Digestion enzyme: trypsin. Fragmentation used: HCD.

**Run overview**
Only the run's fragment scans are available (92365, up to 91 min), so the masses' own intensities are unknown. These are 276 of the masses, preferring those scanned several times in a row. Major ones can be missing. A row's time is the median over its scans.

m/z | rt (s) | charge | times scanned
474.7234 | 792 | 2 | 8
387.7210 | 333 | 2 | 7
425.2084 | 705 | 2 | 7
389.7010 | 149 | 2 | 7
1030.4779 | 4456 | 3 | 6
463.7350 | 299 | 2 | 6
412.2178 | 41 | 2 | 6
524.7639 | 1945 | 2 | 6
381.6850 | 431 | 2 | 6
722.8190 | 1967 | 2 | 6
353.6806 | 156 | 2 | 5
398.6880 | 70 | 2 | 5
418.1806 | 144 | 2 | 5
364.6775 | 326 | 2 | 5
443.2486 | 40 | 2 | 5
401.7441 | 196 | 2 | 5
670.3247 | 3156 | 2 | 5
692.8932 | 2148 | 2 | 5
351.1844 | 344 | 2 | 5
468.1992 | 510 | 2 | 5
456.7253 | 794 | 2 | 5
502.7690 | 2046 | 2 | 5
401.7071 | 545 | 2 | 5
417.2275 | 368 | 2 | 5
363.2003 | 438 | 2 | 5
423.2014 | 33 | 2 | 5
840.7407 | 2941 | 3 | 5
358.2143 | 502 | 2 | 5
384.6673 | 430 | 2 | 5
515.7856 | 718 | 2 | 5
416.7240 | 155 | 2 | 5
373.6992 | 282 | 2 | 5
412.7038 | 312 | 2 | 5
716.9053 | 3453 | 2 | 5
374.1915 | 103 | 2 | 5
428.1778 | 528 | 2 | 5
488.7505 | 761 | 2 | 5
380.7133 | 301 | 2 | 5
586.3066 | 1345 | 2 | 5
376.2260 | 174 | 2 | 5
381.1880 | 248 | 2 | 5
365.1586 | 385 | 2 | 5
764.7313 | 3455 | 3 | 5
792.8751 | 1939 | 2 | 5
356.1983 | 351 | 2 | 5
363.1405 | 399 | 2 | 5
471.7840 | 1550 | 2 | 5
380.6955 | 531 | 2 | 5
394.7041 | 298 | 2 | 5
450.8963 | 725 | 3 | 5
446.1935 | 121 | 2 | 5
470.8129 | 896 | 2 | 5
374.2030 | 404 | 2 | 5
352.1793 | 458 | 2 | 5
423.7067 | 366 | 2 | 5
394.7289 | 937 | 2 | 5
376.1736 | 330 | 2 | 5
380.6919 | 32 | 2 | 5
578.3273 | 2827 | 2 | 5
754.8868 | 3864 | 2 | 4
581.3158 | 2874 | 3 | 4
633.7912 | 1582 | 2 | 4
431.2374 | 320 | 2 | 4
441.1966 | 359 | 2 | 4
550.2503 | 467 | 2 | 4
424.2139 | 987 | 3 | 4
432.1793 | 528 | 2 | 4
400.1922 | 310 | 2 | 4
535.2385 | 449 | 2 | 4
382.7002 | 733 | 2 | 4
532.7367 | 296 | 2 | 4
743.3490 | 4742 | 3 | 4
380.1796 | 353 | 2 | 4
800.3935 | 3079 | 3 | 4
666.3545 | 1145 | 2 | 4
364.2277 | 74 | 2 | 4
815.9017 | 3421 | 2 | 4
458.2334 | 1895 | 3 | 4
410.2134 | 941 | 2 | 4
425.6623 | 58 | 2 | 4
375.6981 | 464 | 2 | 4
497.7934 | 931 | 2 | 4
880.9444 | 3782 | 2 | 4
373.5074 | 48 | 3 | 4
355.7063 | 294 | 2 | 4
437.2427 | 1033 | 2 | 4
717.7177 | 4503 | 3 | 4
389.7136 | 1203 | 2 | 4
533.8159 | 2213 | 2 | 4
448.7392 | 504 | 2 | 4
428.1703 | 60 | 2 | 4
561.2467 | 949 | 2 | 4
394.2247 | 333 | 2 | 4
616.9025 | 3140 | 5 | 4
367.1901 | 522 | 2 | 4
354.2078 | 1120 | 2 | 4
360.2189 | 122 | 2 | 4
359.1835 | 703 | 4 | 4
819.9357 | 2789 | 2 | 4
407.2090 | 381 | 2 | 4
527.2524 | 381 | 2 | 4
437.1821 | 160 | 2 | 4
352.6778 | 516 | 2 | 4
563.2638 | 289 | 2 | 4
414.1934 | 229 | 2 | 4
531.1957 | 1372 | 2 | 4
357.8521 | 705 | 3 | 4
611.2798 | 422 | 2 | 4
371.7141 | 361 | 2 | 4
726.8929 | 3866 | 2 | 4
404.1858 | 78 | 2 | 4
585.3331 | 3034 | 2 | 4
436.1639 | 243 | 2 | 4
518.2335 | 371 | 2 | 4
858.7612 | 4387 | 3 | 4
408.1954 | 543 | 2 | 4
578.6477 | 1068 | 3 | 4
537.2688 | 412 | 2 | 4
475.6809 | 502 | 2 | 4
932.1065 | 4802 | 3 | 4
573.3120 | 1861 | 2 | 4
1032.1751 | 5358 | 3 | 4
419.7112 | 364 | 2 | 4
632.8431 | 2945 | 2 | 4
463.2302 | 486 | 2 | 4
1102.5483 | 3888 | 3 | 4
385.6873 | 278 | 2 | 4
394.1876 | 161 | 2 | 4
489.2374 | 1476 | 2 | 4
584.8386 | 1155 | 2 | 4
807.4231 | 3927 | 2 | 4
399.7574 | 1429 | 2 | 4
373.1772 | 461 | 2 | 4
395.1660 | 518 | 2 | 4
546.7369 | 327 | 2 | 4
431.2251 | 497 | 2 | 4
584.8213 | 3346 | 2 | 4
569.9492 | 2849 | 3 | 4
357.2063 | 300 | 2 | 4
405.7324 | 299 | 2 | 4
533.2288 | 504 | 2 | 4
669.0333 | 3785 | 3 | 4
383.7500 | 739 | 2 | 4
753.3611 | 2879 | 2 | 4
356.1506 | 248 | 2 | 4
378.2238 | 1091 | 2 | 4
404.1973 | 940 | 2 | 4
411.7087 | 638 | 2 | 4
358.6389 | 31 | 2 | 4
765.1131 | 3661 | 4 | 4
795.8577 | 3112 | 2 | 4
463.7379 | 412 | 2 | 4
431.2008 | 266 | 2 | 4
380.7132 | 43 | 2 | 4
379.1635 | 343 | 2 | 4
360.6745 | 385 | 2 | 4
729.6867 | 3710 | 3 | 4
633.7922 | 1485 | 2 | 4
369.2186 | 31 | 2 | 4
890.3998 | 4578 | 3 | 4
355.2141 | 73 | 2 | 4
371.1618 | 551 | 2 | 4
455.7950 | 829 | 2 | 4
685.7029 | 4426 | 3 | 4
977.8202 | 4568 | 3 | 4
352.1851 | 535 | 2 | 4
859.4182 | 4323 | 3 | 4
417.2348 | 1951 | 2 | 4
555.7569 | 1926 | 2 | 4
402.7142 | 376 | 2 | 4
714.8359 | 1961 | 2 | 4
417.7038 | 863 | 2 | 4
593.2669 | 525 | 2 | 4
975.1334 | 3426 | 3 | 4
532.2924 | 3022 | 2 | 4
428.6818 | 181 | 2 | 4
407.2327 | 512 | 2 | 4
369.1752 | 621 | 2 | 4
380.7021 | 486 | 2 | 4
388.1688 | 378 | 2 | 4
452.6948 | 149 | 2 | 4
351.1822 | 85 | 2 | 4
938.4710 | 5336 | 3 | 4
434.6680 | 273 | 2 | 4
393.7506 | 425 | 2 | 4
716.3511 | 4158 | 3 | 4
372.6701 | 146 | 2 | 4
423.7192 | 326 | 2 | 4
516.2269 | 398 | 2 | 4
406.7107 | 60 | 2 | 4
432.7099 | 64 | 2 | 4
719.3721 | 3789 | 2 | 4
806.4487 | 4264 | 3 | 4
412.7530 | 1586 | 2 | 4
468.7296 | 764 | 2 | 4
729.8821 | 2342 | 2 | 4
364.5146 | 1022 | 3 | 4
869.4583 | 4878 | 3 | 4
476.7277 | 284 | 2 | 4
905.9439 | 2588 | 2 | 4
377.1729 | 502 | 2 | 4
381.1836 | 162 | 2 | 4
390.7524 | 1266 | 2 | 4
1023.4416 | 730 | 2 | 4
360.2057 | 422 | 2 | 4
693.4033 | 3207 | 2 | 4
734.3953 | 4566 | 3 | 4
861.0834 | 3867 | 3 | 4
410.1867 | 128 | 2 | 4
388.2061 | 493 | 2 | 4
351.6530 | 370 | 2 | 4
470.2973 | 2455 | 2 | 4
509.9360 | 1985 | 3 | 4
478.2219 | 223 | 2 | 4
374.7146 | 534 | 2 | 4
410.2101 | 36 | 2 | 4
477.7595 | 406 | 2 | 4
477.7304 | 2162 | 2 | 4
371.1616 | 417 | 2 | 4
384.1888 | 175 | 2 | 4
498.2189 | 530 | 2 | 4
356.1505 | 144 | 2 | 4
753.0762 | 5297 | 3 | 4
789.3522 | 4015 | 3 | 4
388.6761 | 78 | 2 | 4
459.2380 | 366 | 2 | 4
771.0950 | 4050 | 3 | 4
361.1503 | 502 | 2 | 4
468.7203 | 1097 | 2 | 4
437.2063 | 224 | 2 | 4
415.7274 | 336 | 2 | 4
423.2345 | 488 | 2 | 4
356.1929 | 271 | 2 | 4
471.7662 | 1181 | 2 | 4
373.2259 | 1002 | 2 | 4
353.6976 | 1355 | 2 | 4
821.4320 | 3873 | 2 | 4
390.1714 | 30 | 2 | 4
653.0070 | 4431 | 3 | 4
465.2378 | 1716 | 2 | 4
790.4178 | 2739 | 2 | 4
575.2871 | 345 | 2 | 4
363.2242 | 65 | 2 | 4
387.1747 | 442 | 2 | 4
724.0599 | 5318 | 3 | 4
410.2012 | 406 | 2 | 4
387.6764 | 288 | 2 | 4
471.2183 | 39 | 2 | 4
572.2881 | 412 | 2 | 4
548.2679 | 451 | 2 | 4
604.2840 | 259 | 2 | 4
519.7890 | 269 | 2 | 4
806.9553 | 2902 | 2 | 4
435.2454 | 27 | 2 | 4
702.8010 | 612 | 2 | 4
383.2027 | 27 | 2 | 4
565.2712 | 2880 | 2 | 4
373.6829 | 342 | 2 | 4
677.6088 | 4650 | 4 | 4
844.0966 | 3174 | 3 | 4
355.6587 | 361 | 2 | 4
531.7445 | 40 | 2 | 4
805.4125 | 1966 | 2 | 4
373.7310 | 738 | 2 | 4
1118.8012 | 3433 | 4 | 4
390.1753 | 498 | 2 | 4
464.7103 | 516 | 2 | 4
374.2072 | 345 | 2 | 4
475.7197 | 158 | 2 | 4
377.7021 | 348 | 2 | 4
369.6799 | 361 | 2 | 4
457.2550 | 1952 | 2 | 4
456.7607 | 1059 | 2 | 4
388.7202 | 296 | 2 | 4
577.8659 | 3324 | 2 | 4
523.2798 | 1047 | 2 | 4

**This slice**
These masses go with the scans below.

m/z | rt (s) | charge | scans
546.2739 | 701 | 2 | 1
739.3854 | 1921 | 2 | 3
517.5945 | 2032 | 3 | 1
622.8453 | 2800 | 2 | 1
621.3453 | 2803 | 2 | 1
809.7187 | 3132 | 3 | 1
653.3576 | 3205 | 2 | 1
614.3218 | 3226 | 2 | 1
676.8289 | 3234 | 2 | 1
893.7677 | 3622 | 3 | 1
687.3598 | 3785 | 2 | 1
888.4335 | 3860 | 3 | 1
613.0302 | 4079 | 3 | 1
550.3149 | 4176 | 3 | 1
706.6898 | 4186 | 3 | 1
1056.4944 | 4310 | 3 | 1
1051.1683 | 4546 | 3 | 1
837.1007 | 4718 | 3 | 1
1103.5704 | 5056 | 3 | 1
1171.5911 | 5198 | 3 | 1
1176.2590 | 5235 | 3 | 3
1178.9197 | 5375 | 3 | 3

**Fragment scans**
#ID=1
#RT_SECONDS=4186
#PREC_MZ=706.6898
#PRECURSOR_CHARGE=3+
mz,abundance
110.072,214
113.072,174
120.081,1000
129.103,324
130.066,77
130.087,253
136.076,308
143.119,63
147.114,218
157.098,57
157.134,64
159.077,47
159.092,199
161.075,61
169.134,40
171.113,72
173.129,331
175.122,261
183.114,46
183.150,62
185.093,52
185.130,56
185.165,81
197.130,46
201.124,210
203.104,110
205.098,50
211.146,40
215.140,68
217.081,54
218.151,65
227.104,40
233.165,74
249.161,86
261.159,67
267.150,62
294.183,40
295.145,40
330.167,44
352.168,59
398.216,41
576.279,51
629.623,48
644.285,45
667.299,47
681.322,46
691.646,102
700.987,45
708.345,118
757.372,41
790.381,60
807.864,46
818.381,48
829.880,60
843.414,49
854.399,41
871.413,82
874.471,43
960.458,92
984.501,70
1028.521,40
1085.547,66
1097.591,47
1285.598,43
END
Rank 1: TTGTSMIDTLLLNLDMHNK
Confidence: almost certain
Ion assignments: 110.072 [imm. H]; 129.103 [y(1)-H2O]; 130.087 [y(1)-NH3]; 147.114 [y(1)]; 185.093 [b(2)-H2O]; 203.104 [b(2)]; 261.159 [y(2)]; 398.216 [y(3)]; 644.285 [y(5)]; 757.372 [y(6)]; 871.413 [y(7)]; 984.501 [y(8)]; 1097.591 [y(9)]

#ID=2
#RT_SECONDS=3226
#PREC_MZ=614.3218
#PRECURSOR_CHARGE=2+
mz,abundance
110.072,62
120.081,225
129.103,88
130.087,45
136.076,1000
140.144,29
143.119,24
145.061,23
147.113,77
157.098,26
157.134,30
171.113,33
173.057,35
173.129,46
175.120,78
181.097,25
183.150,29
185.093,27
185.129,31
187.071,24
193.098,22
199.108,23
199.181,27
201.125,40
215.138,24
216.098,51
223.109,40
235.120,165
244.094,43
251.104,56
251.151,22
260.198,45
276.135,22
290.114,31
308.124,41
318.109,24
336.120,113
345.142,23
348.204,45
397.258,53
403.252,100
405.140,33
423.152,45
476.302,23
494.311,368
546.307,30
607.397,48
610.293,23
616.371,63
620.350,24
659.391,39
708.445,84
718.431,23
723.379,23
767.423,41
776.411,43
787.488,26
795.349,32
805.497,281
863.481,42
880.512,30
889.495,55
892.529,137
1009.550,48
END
Rank 1: DGYSPTLPHLK
Confidence: almost certain
Ion assignments: 110.072 [imm. H]; 129.103 [y(1)-H2O]; 130.087 [y(1)-NH3]; 136.076 [imm. Y]; 145.061 [a(2)]; 147.113 [y(1)]; 157.098 [int. SP-CO]; 171.113 [int. PT-CO]; 173.057 [b(2)]; 181.097 [int. PT-H2O]; 185.093 [int. SP]; 199.108 [int. PT]; 215.138 [int. TL]; 223.109 [int. YS-CO]; 235.120 [int. PH]; 251.104 [int. YS]; 251.151 [int. HL]; 260.198 [y(2)]; 308.124 [a(3)]; 318.109 [b(3)-H2O]; 336.120 [b(3)]; 348.204 [int. LPH]; 397.258 [y(3)]; 403.252 [y(7)++]; 405.140 [b(4)-H2O]; 423.152 [b(4)]; 476.302 [y(4)-H2O]; 494.311 [y(4)]; 546.307 [int. PTLPH]; 607.397 [y(5)]; 659.391 [int. PTLPHL]; 708.445 [y(6)]; 787.488 [y(7)-H2O]; 805.497 [y(7)]; 892.529 [y(8)]

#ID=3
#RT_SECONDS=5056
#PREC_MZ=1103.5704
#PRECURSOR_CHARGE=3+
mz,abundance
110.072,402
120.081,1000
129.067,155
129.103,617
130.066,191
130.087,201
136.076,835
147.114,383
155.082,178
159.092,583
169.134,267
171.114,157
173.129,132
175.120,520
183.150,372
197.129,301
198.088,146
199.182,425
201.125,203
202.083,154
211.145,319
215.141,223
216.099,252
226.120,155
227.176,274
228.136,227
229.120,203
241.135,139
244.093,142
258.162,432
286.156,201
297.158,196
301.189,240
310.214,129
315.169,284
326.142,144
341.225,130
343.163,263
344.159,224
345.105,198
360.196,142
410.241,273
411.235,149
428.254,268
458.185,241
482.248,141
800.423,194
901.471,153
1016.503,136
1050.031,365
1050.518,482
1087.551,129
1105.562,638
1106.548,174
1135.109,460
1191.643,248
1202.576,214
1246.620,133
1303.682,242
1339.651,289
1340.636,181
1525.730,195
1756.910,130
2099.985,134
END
Rank 1: LINSLIDNDIVPYVTIWHWDTPQALEDK
Confidence: highly likely
Ion assignments: 110.072 [imm. H]; 129.103 [y(1)-H2O]; 130.087 [y(1)-NH3]; 136.076 [imm. Y]; 147.114 [y(1)]; 159.092 [imm. W]; 199.182 [a(2)]; 227.176 [b(2)]; 297.158 [int. PQA]; 310.214 [int. IVP]; 315.169 [int. INS]; 341.225 [b(3)]; 343.163 [int. IDN]; 345.105 [int. DND]; 360.196 [int. VPY]; 410.241 [b(4)-H2O]; 411.235 [b(4)-NH3]; 428.254 [b(4)]; 800.423 [y(7)]; 901.471 [y(8)]; 1016.503 [y(9)]; 1050.031 [y(17)++]; 1202.576 [y(10)]; 1246.620 [b(21)-NH3++]; 1303.682 [b(22)++]; 1339.651 [y(11)]; 1525.730 [y(12)]

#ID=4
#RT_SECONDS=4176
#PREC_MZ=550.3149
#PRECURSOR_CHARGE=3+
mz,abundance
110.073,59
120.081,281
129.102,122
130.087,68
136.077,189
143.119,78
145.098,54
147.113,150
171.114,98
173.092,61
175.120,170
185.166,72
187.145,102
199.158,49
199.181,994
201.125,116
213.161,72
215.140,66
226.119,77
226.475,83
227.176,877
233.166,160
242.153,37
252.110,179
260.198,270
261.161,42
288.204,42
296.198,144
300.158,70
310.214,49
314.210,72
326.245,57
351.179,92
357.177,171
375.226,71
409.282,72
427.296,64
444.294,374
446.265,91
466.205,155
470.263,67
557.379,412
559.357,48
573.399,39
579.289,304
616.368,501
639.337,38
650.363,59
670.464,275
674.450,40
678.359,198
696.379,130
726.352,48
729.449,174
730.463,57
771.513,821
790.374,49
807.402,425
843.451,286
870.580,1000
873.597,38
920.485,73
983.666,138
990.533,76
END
Rank 1: NHVDLVELLGIADIK
Confidence: almost certain
Ion assignments: 110.073 [imm. H]; 129.102 [y(1)-H2O]; 130.087 [y(1)-NH3]; 147.113 [y(1)]; 242.153 [int. GIA]; 252.110 [b(2)]; 260.198 [y(2)]; 300.158 [int. IAD]; 351.179 [b(3)]; 357.177 [int. GIAD]; 375.226 [y(3)]; 446.265 [y(4)]; 466.205 [b(4)]; 579.289 [b(5)]; 616.368 [y(6)]; 650.363 [a(6)]; 678.359 [b(6)]; 729.449 [y(7)]; 790.374 [b(7)-NH3]; 807.402 [b(7)]; 920.485 [b(8)]

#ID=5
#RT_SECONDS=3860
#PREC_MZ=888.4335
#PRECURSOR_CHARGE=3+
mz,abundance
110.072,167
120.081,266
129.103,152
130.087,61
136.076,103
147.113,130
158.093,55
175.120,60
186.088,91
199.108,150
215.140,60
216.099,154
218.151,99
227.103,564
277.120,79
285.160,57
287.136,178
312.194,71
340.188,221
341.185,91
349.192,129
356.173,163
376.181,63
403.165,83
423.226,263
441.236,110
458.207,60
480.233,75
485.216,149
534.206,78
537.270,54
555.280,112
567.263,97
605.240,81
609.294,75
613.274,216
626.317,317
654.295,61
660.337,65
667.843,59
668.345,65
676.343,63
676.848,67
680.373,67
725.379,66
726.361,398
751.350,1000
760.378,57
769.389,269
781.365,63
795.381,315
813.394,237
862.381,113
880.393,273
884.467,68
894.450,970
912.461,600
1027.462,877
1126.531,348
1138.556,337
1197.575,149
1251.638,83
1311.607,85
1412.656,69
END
Rank 1: AFHEQLSVPEITNAVFEPSSMMAK
Confidence: almost certain
Ion assignments: 110.072 [imm. H]; 120.081 [imm. F]; 129.103 [y(1)-H2O]; 130.087 [y(1)-NH3]; 147.113 [y(1)]; 158.093 [int. NA-CO]; 186.088 [int. NA]; 199.108 [int. PE-CO]; 215.140 [int. IT]; 216.099 [int. TN]; 218.151 [y(2)]; 227.103 [int. PE]; 277.120 [int. FE]; 287.136 [int. TNA]; 340.188 [int. PEI]; 349.192 [y(3)]; 356.173 [b(3)]; 376.181 [y(7)++]; 403.165 [int. PSSM]; 441.236 [int. PEIT]; 480.233 [y(4)]; 485.216 [b(4)]; 534.206 [int. PSSMM]; 555.280 [int. PEITN]; 567.263 [y(5)]; 605.240 [int. PSSMMA]; 613.274 [b(5)]; 626.317 [int. PEITNA]; 654.295 [y(6)]; 667.843 [b(12)-H2O++]; 668.345 [b(12)-H2O++ iso1]; 676.848 [b(12)++]; 726.361 [b(6)]; 751.350 [y(7)]; 760.378 [b(14)-H2O++]; 769.389 [b(14)++]; 795.381 [b(7)-H2O]; 813.394 [b(7)]; 862.381 [y(8)-H2O]; 880.393 [y(8)]; 884.467 [a(8)]; 894.450 [b(8)-H2O]; 912.461 [b(8)]; 1027.462 [y(9)]; 1126.531 [y(10)]; 1138.556 [b(10)]; 1197.575 [y(11)]; 1251.638 [b(11)]; 1311.607 [y(12)]; 1412.656 [y(13)]

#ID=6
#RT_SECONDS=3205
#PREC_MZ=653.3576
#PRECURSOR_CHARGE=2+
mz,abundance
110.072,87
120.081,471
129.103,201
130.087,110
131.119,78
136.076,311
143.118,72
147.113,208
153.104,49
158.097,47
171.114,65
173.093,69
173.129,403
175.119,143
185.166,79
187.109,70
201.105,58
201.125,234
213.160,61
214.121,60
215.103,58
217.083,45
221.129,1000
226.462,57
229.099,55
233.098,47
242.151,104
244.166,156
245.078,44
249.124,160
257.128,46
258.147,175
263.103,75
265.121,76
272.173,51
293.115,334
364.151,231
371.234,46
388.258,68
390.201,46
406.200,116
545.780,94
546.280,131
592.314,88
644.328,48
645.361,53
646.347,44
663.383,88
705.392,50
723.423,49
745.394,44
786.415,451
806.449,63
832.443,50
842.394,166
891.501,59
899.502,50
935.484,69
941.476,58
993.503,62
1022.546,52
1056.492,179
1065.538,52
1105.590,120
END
Rank 1: SIGLETLGGVMTK
Confidence: highly likely
Not ruled out: SLGLETLGGVMTK [less likely]
Ion assignments, assuming the first: 129.103 [y(1)-H2O]; 130.087 [y(1)-NH3]; 147.113 [y(1)]; 173.129 [a(2)]; 201.125 [b(2)]; 258.147 [b(3)]; 371.234 [b(4)]; 592.314 [y(6)]; 705.392 [y(7)]; 806.449 [y(8)]; 935.484 [y(9)]; 1105.590 [y(11)]

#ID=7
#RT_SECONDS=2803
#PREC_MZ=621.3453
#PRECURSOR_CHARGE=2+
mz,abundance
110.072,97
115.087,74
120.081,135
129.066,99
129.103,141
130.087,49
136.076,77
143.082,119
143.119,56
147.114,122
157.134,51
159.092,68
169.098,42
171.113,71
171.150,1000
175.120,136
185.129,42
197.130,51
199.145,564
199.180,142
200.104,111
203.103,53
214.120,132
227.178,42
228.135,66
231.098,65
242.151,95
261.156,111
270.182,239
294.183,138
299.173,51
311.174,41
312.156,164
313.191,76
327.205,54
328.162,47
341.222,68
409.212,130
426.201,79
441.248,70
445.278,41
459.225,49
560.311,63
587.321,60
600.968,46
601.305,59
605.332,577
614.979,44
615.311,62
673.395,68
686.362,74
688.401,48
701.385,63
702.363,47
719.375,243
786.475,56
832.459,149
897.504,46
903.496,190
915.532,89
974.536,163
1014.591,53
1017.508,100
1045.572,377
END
Rank 1: GAAQQLLDAINK
Confidence: highly likely
Ion assignments: 129.066 [b(2)]; 129.103 [y(1)-H2O]; 130.087 [y(1)-NH3]; 147.114 [y(1)]; 200.104 [b(3)]; 261.156 [y(2)]; 328.162 [b(4)]; 445.278 [y(4)]; 560.311 [y(5)]; 673.395 [y(6)]; 786.475 [y(7)]; 897.504 [y(8)-NH3]

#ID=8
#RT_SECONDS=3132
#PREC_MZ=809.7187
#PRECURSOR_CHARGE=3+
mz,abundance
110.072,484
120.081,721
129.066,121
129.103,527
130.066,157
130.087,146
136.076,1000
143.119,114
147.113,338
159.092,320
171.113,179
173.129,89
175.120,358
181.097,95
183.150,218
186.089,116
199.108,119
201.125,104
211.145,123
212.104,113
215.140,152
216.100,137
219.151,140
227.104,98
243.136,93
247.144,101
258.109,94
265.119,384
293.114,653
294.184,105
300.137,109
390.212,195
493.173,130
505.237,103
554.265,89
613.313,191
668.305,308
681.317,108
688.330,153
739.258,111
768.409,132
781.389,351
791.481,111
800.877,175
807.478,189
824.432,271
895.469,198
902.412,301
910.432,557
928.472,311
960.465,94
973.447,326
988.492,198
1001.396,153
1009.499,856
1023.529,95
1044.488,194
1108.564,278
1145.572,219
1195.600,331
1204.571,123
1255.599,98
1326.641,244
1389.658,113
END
Rank 1: FTNIHPFAPTEQAAGYQEMFK
Confidence: highly likely
Ion assignments: 110.072 [imm. H]; 120.081 [imm. F]; 129.103 [y(1)-H2O]; 130.087 [y(1)-NH3]; 136.076 [imm. Y]; 147.113 [y(1)]; 294.184 [y(2)]; 554.265 [y(4)]; 613.313 [b(5)]; 902.412 [y(7)]; 928.472 [b(8)]; 973.447 [y(8)]; 1044.488 [y(9)]; 1108.564 [b(10)-H2O]

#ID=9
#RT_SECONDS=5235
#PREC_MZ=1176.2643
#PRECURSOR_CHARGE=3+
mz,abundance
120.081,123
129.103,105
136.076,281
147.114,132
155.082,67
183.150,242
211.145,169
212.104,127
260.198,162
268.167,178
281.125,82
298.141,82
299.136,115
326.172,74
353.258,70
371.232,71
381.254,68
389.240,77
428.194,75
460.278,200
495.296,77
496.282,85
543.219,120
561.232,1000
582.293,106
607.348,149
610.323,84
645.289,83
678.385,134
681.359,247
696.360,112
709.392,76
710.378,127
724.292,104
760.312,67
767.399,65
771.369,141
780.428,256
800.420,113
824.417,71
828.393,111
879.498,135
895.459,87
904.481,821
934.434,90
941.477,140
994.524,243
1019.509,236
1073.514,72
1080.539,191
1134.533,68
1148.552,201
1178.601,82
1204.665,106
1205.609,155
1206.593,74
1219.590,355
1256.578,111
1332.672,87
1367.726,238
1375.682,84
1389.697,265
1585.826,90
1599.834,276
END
Rank 1: no reliable match

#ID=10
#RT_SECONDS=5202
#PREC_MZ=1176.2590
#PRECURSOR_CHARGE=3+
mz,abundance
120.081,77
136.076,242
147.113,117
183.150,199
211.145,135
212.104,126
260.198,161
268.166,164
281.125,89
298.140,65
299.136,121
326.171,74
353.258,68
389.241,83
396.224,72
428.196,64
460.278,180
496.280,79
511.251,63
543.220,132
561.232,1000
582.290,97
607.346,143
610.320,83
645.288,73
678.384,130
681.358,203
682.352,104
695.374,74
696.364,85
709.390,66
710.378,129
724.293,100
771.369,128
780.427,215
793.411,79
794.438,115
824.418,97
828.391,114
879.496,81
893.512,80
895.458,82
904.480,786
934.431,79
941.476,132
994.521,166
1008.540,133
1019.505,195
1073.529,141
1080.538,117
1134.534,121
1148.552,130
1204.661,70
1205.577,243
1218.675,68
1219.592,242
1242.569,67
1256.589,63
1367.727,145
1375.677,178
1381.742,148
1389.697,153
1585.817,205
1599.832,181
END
Rank 1: no reliable match

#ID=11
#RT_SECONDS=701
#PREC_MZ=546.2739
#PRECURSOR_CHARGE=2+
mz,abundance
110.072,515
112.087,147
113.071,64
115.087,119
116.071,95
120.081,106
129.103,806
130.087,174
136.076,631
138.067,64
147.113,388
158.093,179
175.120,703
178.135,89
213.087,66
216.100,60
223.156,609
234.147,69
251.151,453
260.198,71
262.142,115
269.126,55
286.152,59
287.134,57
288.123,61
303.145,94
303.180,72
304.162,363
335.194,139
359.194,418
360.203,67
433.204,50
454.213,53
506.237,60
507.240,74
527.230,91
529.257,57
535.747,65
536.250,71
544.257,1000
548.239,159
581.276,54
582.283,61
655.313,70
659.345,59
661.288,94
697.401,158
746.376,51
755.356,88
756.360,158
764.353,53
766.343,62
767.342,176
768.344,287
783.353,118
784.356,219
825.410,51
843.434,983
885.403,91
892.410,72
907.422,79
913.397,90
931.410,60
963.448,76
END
Rank 1: KAMEDAGLEK
Confidence: highly likely
Not ruled out: KAGTSSQQER [less likely]
Ion assignments, assuming the first: 129.103 [y(1)-H2O]; 130.087 [y(1)-NH3]; 147.113 [y(1)]; 288.123 [b(5)++]; 303.180 [a(3)]; 892.410 [y(8)]; 963.448 [y(9)]

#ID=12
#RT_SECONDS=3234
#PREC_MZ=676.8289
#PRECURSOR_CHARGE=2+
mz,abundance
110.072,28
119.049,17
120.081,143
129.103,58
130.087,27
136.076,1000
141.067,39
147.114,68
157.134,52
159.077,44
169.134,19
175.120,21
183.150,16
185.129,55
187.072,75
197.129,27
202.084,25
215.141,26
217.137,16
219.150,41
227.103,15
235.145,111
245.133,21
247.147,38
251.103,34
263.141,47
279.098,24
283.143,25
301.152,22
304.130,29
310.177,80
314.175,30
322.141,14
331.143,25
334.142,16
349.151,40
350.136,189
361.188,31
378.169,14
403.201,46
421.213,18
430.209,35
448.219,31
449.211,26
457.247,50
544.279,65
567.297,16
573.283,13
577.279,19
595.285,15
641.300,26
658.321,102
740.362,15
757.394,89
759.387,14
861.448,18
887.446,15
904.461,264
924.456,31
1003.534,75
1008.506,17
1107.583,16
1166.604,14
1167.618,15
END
Rank 1: ADYVFVNSFYK
Confidence: almost certain
Ion assignments: 120.081 [imm. F]; 129.103 [y(1)-H2O]; 130.087 [y(1)-NH3]; 136.076 [imm. Y]; 147.114 [y(1)]; 159.077 [a(2)]; 187.072 [b(2)]; 202.084 [int. NS]; 219.150 [int. VF-CO]; 235.145 [int. YV-CO]; 247.147 [int. VF]; 251.103 [int. DY-CO]; 263.141 [int. YV]; 279.098 [int. DY]; 283.143 [int. VNS-H2O]; 301.152 [int. VNS]; 310.177 [y(2)]; 322.141 [a(3)]; 331.143 [int. NSF-H2O]; 349.151 [int. NSF]; 350.136 [b(3)]; 361.188 [int. FVN]; 378.169 [int. DYV]; 421.213 [a(4)]; 448.219 [int. FVNS]; 449.211 [b(4)]; 457.247 [y(3)]; 544.279 [y(4)]; 658.321 [y(5)]; 740.362 [y(6)-NH3]; 757.394 [y(6)]; 887.446 [y(7)-NH3]; 904.461 [y(7)]; 1003.534 [y(8)]; 1166.604 [y(9)]; 1167.618 [y(9) iso1]

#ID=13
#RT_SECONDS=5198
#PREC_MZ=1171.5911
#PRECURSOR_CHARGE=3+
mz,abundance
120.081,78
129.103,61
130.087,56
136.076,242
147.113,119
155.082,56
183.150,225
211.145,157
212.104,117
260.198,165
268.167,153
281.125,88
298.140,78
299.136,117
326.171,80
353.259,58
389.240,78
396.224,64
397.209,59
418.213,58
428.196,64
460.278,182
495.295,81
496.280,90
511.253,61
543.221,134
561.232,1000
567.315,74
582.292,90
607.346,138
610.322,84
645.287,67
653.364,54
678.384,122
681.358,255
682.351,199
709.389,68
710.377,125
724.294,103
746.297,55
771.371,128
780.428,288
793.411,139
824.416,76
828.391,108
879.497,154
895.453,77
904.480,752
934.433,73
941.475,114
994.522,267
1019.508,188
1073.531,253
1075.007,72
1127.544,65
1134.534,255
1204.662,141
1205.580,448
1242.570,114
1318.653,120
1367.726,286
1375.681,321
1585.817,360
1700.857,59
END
Rank 1: VAGGPLGEVVDPLYPGGSFDPLGLADDPEAFAELK
Confidence: almost certain
Ion assignments: 120.081 [imm. F]; 129.103 [y(1)-H2O]; 130.087 [y(1)-NH3]; 136.076 [imm. Y]; 147.113 [y(1)]; 155.082 [int. GP]; 183.150 [int. PL-CO]; 211.145 [int. PL]; 212.104 [int. GGP]; 260.198 [y(2)]; 268.167 [int. GPL]; 298.140 [int. PEA]; 299.136 [int. PGGS]; 326.171 [int. DPL]; 389.240 [y(3)]; 397.209 [int. PLGE]; 460.278 [y(4)]; 495.295 [b(6)]; 496.280 [int. PLGEV]; 561.232 [int. PGGSFD]; 567.315 [int. PLGLAD]; 607.346 [y(5)]; 645.287 [int. PEAFAE]; 653.364 [a(8)]; 678.384 [y(6)]; 681.358 [b(8)]; 780.428 [b(9)]; 793.411 [y(15)++]; 879.497 [b(10)]; 904.480 [y(8)]; 994.522 [b(11)]; 1019.508 [y(9)]; 1073.531 [y(21)++]; 1134.534 [y(10)]; 1204.662 [b(13)]; 1205.580 [y(11)]; 1318.653 [y(12)]; 1367.726 [b(14)]; 1375.681 [y(13)]; 1585.817 [y(15)]; 1700.857 [y(16)]

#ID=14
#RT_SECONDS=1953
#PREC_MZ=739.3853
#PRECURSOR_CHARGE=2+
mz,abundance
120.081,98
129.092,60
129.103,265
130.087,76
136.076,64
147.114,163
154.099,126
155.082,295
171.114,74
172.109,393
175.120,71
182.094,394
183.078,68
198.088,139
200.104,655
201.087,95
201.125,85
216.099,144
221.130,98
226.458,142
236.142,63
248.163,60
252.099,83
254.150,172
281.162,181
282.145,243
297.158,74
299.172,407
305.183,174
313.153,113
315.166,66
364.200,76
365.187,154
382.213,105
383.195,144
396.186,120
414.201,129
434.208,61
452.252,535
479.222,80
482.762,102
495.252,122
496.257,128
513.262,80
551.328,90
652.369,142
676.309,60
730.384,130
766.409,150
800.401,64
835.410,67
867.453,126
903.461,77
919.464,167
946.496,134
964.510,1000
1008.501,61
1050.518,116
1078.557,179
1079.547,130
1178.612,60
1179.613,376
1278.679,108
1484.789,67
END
Rank 1: QAVTNPTNTVFGTK
Confidence: almost certain
Ion assignments: 120.081 [imm. F]; 129.103 [y(1)-H2O]; 130.087 [y(1)-NH3]; 147.114 [y(1)]; 171.114 [int. AV]; 172.109 [a(2)]; 182.094 [b(2)-H2O]; 183.078 [b(2)-NH3]; 198.088 [int. TN-H2O]; 200.104 [b(2)]; 201.125 [int. VT]; 216.099 [int. TN]; 248.163 [y(2)]; 281.162 [b(3)-H2O]; 282.145 [b(3)-NH3]; 297.158 [int. VTN-H2O]; 299.172 [b(3)]; 305.183 [y(3)]; 313.153 [int. TNP]; 315.166 [int. VTN]; 382.213 [b(4)-H2O]; 383.195 [b(4)-NH3]; 414.201 [int. TNPT]; 452.252 [y(4)]; 482.762 [y(9)++]; 496.257 [b(5)-H2O]; 551.328 [y(5)]; 652.369 [y(6)]; 730.384 [precursor-H2O++]; 766.409 [y(7)]; 867.453 [y(8)]; 946.496 [y(9)-H2O]; 964.510 [y(9)]; 1008.501 [b(10)-H2O]; 1078.557 [y(10)]; 1179.613 [y(11)]; 1278.679 [y(12)]

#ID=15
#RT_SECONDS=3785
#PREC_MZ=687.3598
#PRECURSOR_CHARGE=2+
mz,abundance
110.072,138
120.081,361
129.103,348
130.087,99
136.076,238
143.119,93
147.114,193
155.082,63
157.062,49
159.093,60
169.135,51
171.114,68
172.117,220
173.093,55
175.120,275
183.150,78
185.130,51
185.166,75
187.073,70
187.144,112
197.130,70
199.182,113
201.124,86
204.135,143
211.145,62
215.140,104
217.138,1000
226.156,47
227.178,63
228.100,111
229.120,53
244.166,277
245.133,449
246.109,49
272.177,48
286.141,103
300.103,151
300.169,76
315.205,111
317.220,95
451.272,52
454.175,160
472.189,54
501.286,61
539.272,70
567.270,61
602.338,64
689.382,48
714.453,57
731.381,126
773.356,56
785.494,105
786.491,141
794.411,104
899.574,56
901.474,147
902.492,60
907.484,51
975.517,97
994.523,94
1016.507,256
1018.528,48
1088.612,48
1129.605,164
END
Rank 1: MLIDGIETWAPK
Confidence: almost certain
Ion assignments: 129.103 [y(1)-H2O]; 130.087 [y(1)-NH3]; 147.114 [y(1)]; 159.093 [imm. W]; 217.138 [a(2)]; 226.156 [y(2)-H2O]; 244.166 [y(2)]; 245.133 [b(2)]; 286.141 [int. IDG]; 315.205 [y(3)]; 501.286 [y(4)]; 602.338 [y(5)]; 731.381 [y(6)]; 901.474 [y(8)]; 1016.507 [y(9)]; 1129.605 [y(10)]
Another precursor seems to contribute: SSAMSIIDDYLR (2+, m/z 685.84): 175.120 [y(1)]; 246.109 [b(3)]; 451.272 [y(3)]; 794.411 [y(6)]; 994.523 [y(8)]

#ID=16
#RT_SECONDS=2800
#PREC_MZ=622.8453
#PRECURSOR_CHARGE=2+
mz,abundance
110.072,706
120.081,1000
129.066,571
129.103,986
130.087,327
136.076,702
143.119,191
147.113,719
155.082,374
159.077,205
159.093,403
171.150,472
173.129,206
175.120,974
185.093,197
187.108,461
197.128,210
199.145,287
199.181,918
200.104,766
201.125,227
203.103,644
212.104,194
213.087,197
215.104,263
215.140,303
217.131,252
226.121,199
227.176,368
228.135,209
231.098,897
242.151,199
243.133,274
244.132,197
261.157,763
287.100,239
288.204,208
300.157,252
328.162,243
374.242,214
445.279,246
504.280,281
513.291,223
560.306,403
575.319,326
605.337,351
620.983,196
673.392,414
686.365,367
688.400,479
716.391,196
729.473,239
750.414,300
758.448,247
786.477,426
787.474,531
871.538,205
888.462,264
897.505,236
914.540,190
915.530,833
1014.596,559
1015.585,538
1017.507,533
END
Rank 1: GAAQQLLDAINK via the M+3 peak
Confidence: more likely than not
Not ruled out: GAAQQ[Deamidated]LLDAINK via the M+2 peak [less likely]; TEVGAVLAITDR [less likely]
Ion assignments, assuming the first: 129.066 [b(2)]; 129.103 [y(1)-H2O]; 130.087 [y(1)-NH3]; 147.113 [y(1)]; 200.104 [b(3)]; 244.132 [y(2)-NH3]; 261.157 [y(2)]; 300.157 [int. LDA]; 328.162 [b(4)]; 374.242 [y(3)]; 445.279 [y(4)]; 513.291 [y(9)-NH3++]; 560.306 [y(5)]; 673.392 [y(6)]; 786.477 [y(7)]; 787.474 [y(7) iso1]; 897.505 [y(8)-NH3]; 914.540 [y(8)]

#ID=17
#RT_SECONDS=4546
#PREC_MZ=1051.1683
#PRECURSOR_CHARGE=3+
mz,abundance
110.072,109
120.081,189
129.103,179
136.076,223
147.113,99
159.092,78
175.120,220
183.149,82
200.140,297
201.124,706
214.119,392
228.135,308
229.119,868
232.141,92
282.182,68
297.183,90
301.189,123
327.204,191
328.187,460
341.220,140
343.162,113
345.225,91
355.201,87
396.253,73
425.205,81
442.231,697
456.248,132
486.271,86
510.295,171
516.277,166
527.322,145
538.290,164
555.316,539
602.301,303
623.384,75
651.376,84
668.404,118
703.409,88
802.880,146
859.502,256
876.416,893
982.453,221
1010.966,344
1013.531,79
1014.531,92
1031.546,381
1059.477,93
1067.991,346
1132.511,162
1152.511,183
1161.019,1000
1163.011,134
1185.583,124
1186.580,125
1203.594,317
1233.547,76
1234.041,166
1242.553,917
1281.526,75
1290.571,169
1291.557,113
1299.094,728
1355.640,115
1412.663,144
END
Rank 1: DLVNILYGENGPDFGAASDGDGDRNMILGR
Confidence: almost certain
Ion assignments: 120.081 [imm. F]; 136.076 [imm. Y]; 175.120 [y(1)]; 200.140 [int. NI-CO]; 201.124 [a(2)]; 214.119 [int. VN]; 228.135 [int. NI]; 229.119 [b(2)]; 232.141 [y(2)]; 327.204 [int. LVN]; 328.187 [b(3)]; 341.220 [int. NIL]; 345.225 [y(3)]; 425.205 [b(4)-NH3]; 442.231 [b(4)]; 516.277 [y(9)++]; 527.322 [a(5)]; 538.290 [b(5)-NH3]; 555.316 [b(5)]; 602.301 [y(11)++]; 651.376 [b(6)-NH3]; 668.404 [b(6)]; 802.880 [y(16)++]; 859.502 [y(7)]; 876.416 [y(17)++]; 982.453 [y(19)++]; 1010.966 [y(20)++]; 1013.531 [y(9)-H2O]; 1014.531 [y(9)-H2O iso1]; 1031.546 [y(9)]; 1059.477 [y(21)-NH3++]; 1067.991 [y(21)++]; 1132.511 [y(22)++]; 1152.511 [y(23)-NH3++]; 1161.019 [y(23)++]; 1185.583 [y(11)-H2O]; 1186.580 [y(11)-NH3]; 1203.594 [y(11)]; 1233.547 [y(24)-H2O++]; 1234.041 [y(24)-NH3++]; 1242.553 [y(24)++]; 1290.571 [y(25)-NH3++]; 1299.094 [y(25)++]; 1355.640 [y(26)++]; 1412.663 [y(27)++]

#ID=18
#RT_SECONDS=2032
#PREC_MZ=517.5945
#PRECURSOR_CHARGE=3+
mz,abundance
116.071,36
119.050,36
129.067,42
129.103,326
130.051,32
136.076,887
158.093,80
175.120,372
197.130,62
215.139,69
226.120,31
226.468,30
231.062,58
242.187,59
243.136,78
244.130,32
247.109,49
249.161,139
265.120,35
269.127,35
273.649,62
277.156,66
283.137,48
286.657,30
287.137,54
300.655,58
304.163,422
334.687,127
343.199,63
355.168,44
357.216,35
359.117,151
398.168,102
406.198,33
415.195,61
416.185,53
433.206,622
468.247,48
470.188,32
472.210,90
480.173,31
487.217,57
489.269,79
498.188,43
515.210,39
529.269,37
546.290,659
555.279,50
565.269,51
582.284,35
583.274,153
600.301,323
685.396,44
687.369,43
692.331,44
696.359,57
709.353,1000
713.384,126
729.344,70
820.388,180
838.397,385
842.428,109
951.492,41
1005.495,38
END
Rank 1: LKDDQLEYLEER
Confidence: almost certain
Ion assignments: 136.076 [imm. Y]; 158.093 [y(1)-NH3]; 175.120 [y(1)]; 215.139 [int. LE-CO]; 231.062 [int. DD]; 242.187 [b(2)]; 243.136 [int. LE]; 244.130 [int. KD]; 249.161 [int. YL-CO]; 273.649 [y(4)++]; 277.156 [int. YL]; 287.137 [y(2)-NH3]; 300.655 [b(5)++]; 304.163 [y(2)]; 357.216 [b(3)]; 406.198 [int. LEY]; 415.195 [y(3)-H2O]; 433.206 [y(3)]; 487.217 [int. KDDQ]; 529.269 [y(4)-NH3]; 546.290 [y(4)]; 583.274 [b(5)-NH3]; 600.301 [b(5)]; 692.331 [y(5)-NH3]; 696.359 [b(6)-NH3]; 709.353 [y(5)]; 713.384 [b(6)]; 820.388 [y(6)-H2O]; 838.397 [y(6)]; 842.428 [b(7)]; 1005.495 [b(8)]

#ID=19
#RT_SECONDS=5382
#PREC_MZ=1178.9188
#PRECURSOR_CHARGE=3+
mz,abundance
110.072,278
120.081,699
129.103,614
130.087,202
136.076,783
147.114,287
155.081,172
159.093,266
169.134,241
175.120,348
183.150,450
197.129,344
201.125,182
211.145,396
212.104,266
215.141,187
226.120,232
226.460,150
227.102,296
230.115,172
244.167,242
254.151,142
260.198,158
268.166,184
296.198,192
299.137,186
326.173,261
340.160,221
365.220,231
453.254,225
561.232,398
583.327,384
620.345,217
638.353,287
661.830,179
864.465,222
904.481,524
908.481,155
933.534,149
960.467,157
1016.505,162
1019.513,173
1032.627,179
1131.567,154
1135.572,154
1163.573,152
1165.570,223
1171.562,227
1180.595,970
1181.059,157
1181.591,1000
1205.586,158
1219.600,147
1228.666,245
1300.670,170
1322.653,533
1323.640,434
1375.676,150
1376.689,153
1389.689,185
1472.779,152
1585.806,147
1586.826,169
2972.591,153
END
Rank 1: VAGGPLGEVVDPLYPGGSFDPLGLADDPEAFAELK with a sodium ion in place of a proton (+21.982 Da); the site is not settled
Confidence: about even
Ion assignments: 120.081 [imm. F]; 129.103 [y(1)-H2O]; 130.087 [y(1)-NH3]; 136.076 [imm. Y]; 147.114 [y(1)]; 212.104 [int. GGP]; 260.198 [y(2)]; 268.166 [int. GPL]; 299.137 [int. PGGS]; 326.173 [int. DPL]; 561.232 [int. PGGSFD]; 904.481 [y(8)]; 1016.505 [b(11)]; 1019.513 [y(9)]; 1205.586 [y(11)]; 1375.676 [y(13)]; 1376.689 [y(13) iso1]; 1389.689 [b(14)]; 1585.806 [y(15)]

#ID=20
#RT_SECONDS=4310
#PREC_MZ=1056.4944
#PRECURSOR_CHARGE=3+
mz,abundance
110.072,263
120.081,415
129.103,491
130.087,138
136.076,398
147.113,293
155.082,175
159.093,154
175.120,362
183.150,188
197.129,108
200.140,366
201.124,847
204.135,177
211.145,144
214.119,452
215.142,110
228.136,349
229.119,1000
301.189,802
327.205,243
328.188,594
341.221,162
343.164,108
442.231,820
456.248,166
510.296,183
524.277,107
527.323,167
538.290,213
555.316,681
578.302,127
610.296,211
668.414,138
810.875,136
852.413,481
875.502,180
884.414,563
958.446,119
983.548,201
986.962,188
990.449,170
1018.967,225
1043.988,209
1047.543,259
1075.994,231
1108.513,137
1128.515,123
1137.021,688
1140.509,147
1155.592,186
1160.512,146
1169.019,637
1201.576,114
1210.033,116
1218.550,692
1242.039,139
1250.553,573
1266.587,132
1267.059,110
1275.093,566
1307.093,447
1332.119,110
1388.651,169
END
Against scan 17, the neutral mass is about 15.98 Da heavier. The peaks in common include scan 17's b(2), b(3), b(4), b(5) and y(1). Moved by the same mass, divided by the ion's charge: scan 17's y(9) to 1047.543, y(9)++ to 524.277, y(11)++ to 610.296, y(16)++ to 810.875, y(17)++ to 884.414.
Rank 1: DLVNILYGENGPDFGAASDGDGDRNM[Oxidation]ILGR
Confidence: almost certain
Ion assignments: 120.081 [imm. F]; 136.076 [imm. Y]; 155.082 [int. GP]; 175.120 [y(1)]; 200.140 [int. NI-CO]; 201.124 [a(2)]; 214.119 [int. VN]; 228.136 [int. NI]; 229.119 [b(2)]; 327.205 [int. LVN]; 328.188 [b(3)]; 341.221 [int. NIL]; 442.231 [b(4)]; 524.277 [y(9)++]; 527.323 [a(5)]; 538.290 [b(5)-NH3]; 555.316 [b(5)]; 578.302 [y(11)-CH4SO++]; 610.296 [y(11)++]; 810.875 [y(16)++]; 852.413 [y(17)-CH4SO++]; 875.502 [y(7)]; 884.414 [y(17)++]; 983.548 [y(9)-CH4SO]; 986.962 [y(20)-CH4SO++]; 990.449 [y(19)++]; 1018.967 [y(20)++]; 1043.988 [y(21)-CH4SO++]; 1047.543 [y(9)]; 1075.994 [y(21)++]; 1108.513 [y(22)-CH4SO++]; 1137.021 [y(23)-CH4SO++]; 1140.509 [y(22)++]; 1155.592 [y(11)-CH4SO]; 1160.512 [y(23)-NH3++]; 1169.019 [y(23)++]; 1201.576 [y(11)-H2O]; 1218.550 [y(24)-CH4SO++]; 1242.039 [y(24)-NH3++]; 1250.553 [y(24)++]; 1275.093 [y(25)-CH4SO++]; 1307.093 [y(25)++]

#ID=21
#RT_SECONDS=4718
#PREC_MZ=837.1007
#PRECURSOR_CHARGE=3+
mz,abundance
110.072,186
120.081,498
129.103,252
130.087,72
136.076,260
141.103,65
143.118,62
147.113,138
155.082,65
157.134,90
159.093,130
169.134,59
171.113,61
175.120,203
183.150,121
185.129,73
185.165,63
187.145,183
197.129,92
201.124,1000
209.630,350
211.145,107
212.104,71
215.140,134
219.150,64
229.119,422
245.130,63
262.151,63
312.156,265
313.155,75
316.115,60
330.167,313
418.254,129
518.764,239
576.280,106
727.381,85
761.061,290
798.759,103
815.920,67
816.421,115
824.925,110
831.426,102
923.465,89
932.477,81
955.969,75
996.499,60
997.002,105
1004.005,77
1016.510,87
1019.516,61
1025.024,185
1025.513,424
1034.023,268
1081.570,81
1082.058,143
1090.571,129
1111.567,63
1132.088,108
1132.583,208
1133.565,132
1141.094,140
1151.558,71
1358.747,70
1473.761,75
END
Rank 1: DITLGFVDLLRDDFVEQDRSR
Confidence: highly likely
Ion assignments: 120.081 [imm. F]; 143.118 [int. LG-CO]; 171.113 [int. LG]; 175.120 [y(1)]; 187.145 [int. IT-CO]; 197.129 [int. IT-H2O]; 201.124 [a(2)]; 209.630 [y(3)++]; 215.140 [int. IT]; 229.119 [b(2)]; 262.151 [y(2)]; 312.156 [b(3)-H2O]; 330.167 [b(3)]; 418.254 [y(3)]; 518.764 [y(8)++]; 576.280 [y(9)++]; 727.381 [y(18)+++]; 761.061 [y(19)+++]; 798.759 [y(20)+++]; 815.920 [y(13)-H2O++]; 816.421 [y(13)-NH3++]; 824.925 [y(13)++]; 831.426 [precursor-NH3+++]; 923.465 [y(15)-NH3++]; 996.499 [y(16)-H2O++]; 997.002 [y(16)-NH3++]; 1025.024 [y(17)-H2O++]; 1025.513 [y(17)-NH3++]; 1034.023 [y(17)++]; 1081.570 [y(18)-H2O++]; 1082.058 [y(18)-NH3++]; 1090.571 [y(18)++]; 1132.088 [y(19)-H2O++]; 1132.583 [y(19)-NH3++]; 1141.094 [y(19)++]; 1151.558 [y(9)]; 1358.747 [b(12)]; 1473.761 [b(13)]

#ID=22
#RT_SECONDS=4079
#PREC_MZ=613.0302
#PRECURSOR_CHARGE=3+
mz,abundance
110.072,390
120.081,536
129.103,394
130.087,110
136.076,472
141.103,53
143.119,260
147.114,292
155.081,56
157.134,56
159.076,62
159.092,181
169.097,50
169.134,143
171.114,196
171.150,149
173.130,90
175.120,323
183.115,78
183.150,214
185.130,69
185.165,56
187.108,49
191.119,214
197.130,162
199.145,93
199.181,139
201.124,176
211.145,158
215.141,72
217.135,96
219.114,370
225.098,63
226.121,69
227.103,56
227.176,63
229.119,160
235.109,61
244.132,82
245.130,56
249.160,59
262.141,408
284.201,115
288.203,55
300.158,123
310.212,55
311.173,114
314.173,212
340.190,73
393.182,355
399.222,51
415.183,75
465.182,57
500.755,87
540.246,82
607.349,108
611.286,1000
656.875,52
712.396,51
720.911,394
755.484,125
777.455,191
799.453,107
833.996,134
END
Rank 1: GILLGAVHGIVESLFRR
Confidence: highly likely
Ion assignments: 110.072 [imm. H]; 120.081 [imm. F]; 143.119 [a(2)]; 171.114 [b(2)]; 175.120 [y(1)]; 284.201 [b(3)]; 607.349 [y(10)++]; 712.396 [y(13)-NH3++]; 720.911 [y(13)++]; 777.455 [y(14)++]; 833.996 [y(15)++]

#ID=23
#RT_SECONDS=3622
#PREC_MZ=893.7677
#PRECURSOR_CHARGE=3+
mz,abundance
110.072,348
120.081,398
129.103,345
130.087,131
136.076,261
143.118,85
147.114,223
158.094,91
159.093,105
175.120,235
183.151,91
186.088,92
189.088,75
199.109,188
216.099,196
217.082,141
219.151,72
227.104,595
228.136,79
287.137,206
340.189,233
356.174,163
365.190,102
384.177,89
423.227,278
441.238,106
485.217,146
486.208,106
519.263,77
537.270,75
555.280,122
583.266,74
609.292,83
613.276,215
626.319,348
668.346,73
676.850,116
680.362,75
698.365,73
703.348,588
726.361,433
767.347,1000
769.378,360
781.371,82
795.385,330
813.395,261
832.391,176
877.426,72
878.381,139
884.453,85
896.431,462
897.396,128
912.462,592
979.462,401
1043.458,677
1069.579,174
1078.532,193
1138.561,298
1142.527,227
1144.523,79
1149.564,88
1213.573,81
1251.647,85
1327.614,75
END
Relative to scan 5, the neutral mass is about 16.00 Da heavier. Shared peaks include scan 5's b(5), b(6), b(7), b(8), b(10), b(11), b(12)++ and y(1). Moved by the same mass, divided by the ion's charge: scan 5's y(3) to 365.190, y(5) to 583.266, y(7) to 767.347, y(7)++ to 384.177, y(9) to 1043.458.
Rank 1: AFHEQLSVPEITNAVFEPSSMM[Oxidation]AK
Confidence: more likely than not
Not ruled out: AFHEQLSVPEITNAVFEPSSM[Oxidation]MAK [less likely]
Ion assignments, assuming the first: 110.072 [imm. H]; 120.081 [imm. F]; 129.103 [y(1)-H2O]; 130.087 [y(1)-NH3]; 147.114 [y(1)]; 158.094 [int. NA-CO]; 186.088 [int. NA]; 199.109 [int. PE-CO]; 216.099 [int. TN]; 227.104 [int. PE]; 287.137 [int. TNA]; 340.189 [int. PEI]; 356.174 [b(3)]; 365.190 [y(3)]; 384.177 [y(7)++]; 441.238 [int. PEIT]; 485.217 [b(4)]; 519.263 [y(5)-CH4SO]; 555.280 [int. PEITN]; 583.266 [y(5)]; 613.276 [b(5)]; 626.319 [b(11)++]; 676.850 [b(12)++]; 698.365 [a(6)]; 703.348 [y(7)-CH4SO]; 726.361 [b(6)]; 767.347 [y(7)]; 795.385 [b(7)-H2O]; 813.395 [b(7)]; 832.391 [y(8)-CH4SO]; 878.381 [y(8)-H2O]; 912.462 [b(8)]; 979.462 [y(9)-CH4SO]; 1043.458 [y(9)]; 1078.532 [y(10)-CH4SO]; 1138.561 [b(10)]; 1142.527 [y(10)]; 1149.564 [y(11)-CH4SO]; 1213.573 [y(11)]; 1251.647 [b(11)]; 1327.614 [y(12)]

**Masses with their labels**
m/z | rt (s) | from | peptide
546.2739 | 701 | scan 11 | KAMEDAGLEK
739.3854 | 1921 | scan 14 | QAVTNPTNTVFGTK
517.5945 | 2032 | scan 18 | LKDDQLEYLEER
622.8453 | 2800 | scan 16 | GAAQQLLDAINK via the M+3 peak (uncertain)
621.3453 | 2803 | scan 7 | GAAQQLLDAINK
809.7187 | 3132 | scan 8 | FTNIHPFAPTEQAAGYQEMFK
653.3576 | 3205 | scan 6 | SIGLETLGGVMTK
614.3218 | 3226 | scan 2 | DGYSPTLPHLK
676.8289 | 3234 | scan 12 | ADYVFVNSFYK
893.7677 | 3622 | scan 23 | AFHEQLSVPEITNAVFEPSSMM[Oxidation]AK (site uncertain)
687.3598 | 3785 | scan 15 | MLIDGIETWAPK
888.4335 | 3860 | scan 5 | AFHEQLSVPEITNAVFEPSSMMAK
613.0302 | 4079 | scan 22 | GILLGAVHGIVESLFRR
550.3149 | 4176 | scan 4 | NHVDLVELLGIADIK
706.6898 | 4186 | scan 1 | TTGTSMIDTLLLNLDMHNK
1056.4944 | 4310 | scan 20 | DLVNILYGENGPDFGAASDGDGDRNM[Oxidation]ILGR
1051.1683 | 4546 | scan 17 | DLVNILYGENGPDFGAASDGDGDRNMILGR
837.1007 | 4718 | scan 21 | DITLGFVDLLRDDFVEQDRSR
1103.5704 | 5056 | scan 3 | LINSLIDNDIVPYVTIWHWDTPQALEDK
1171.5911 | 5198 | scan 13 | VAGGPLGEVVDPLYPGGSFDPLGLADDPEAFAELK
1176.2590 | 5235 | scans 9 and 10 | unknown
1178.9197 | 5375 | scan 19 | VAGGPLGEVVDPLYPGGSFDPLGLADDPEAFAELK with a sodium ion in place of a proton (+21.982 Da); the site is not settled (only a guess)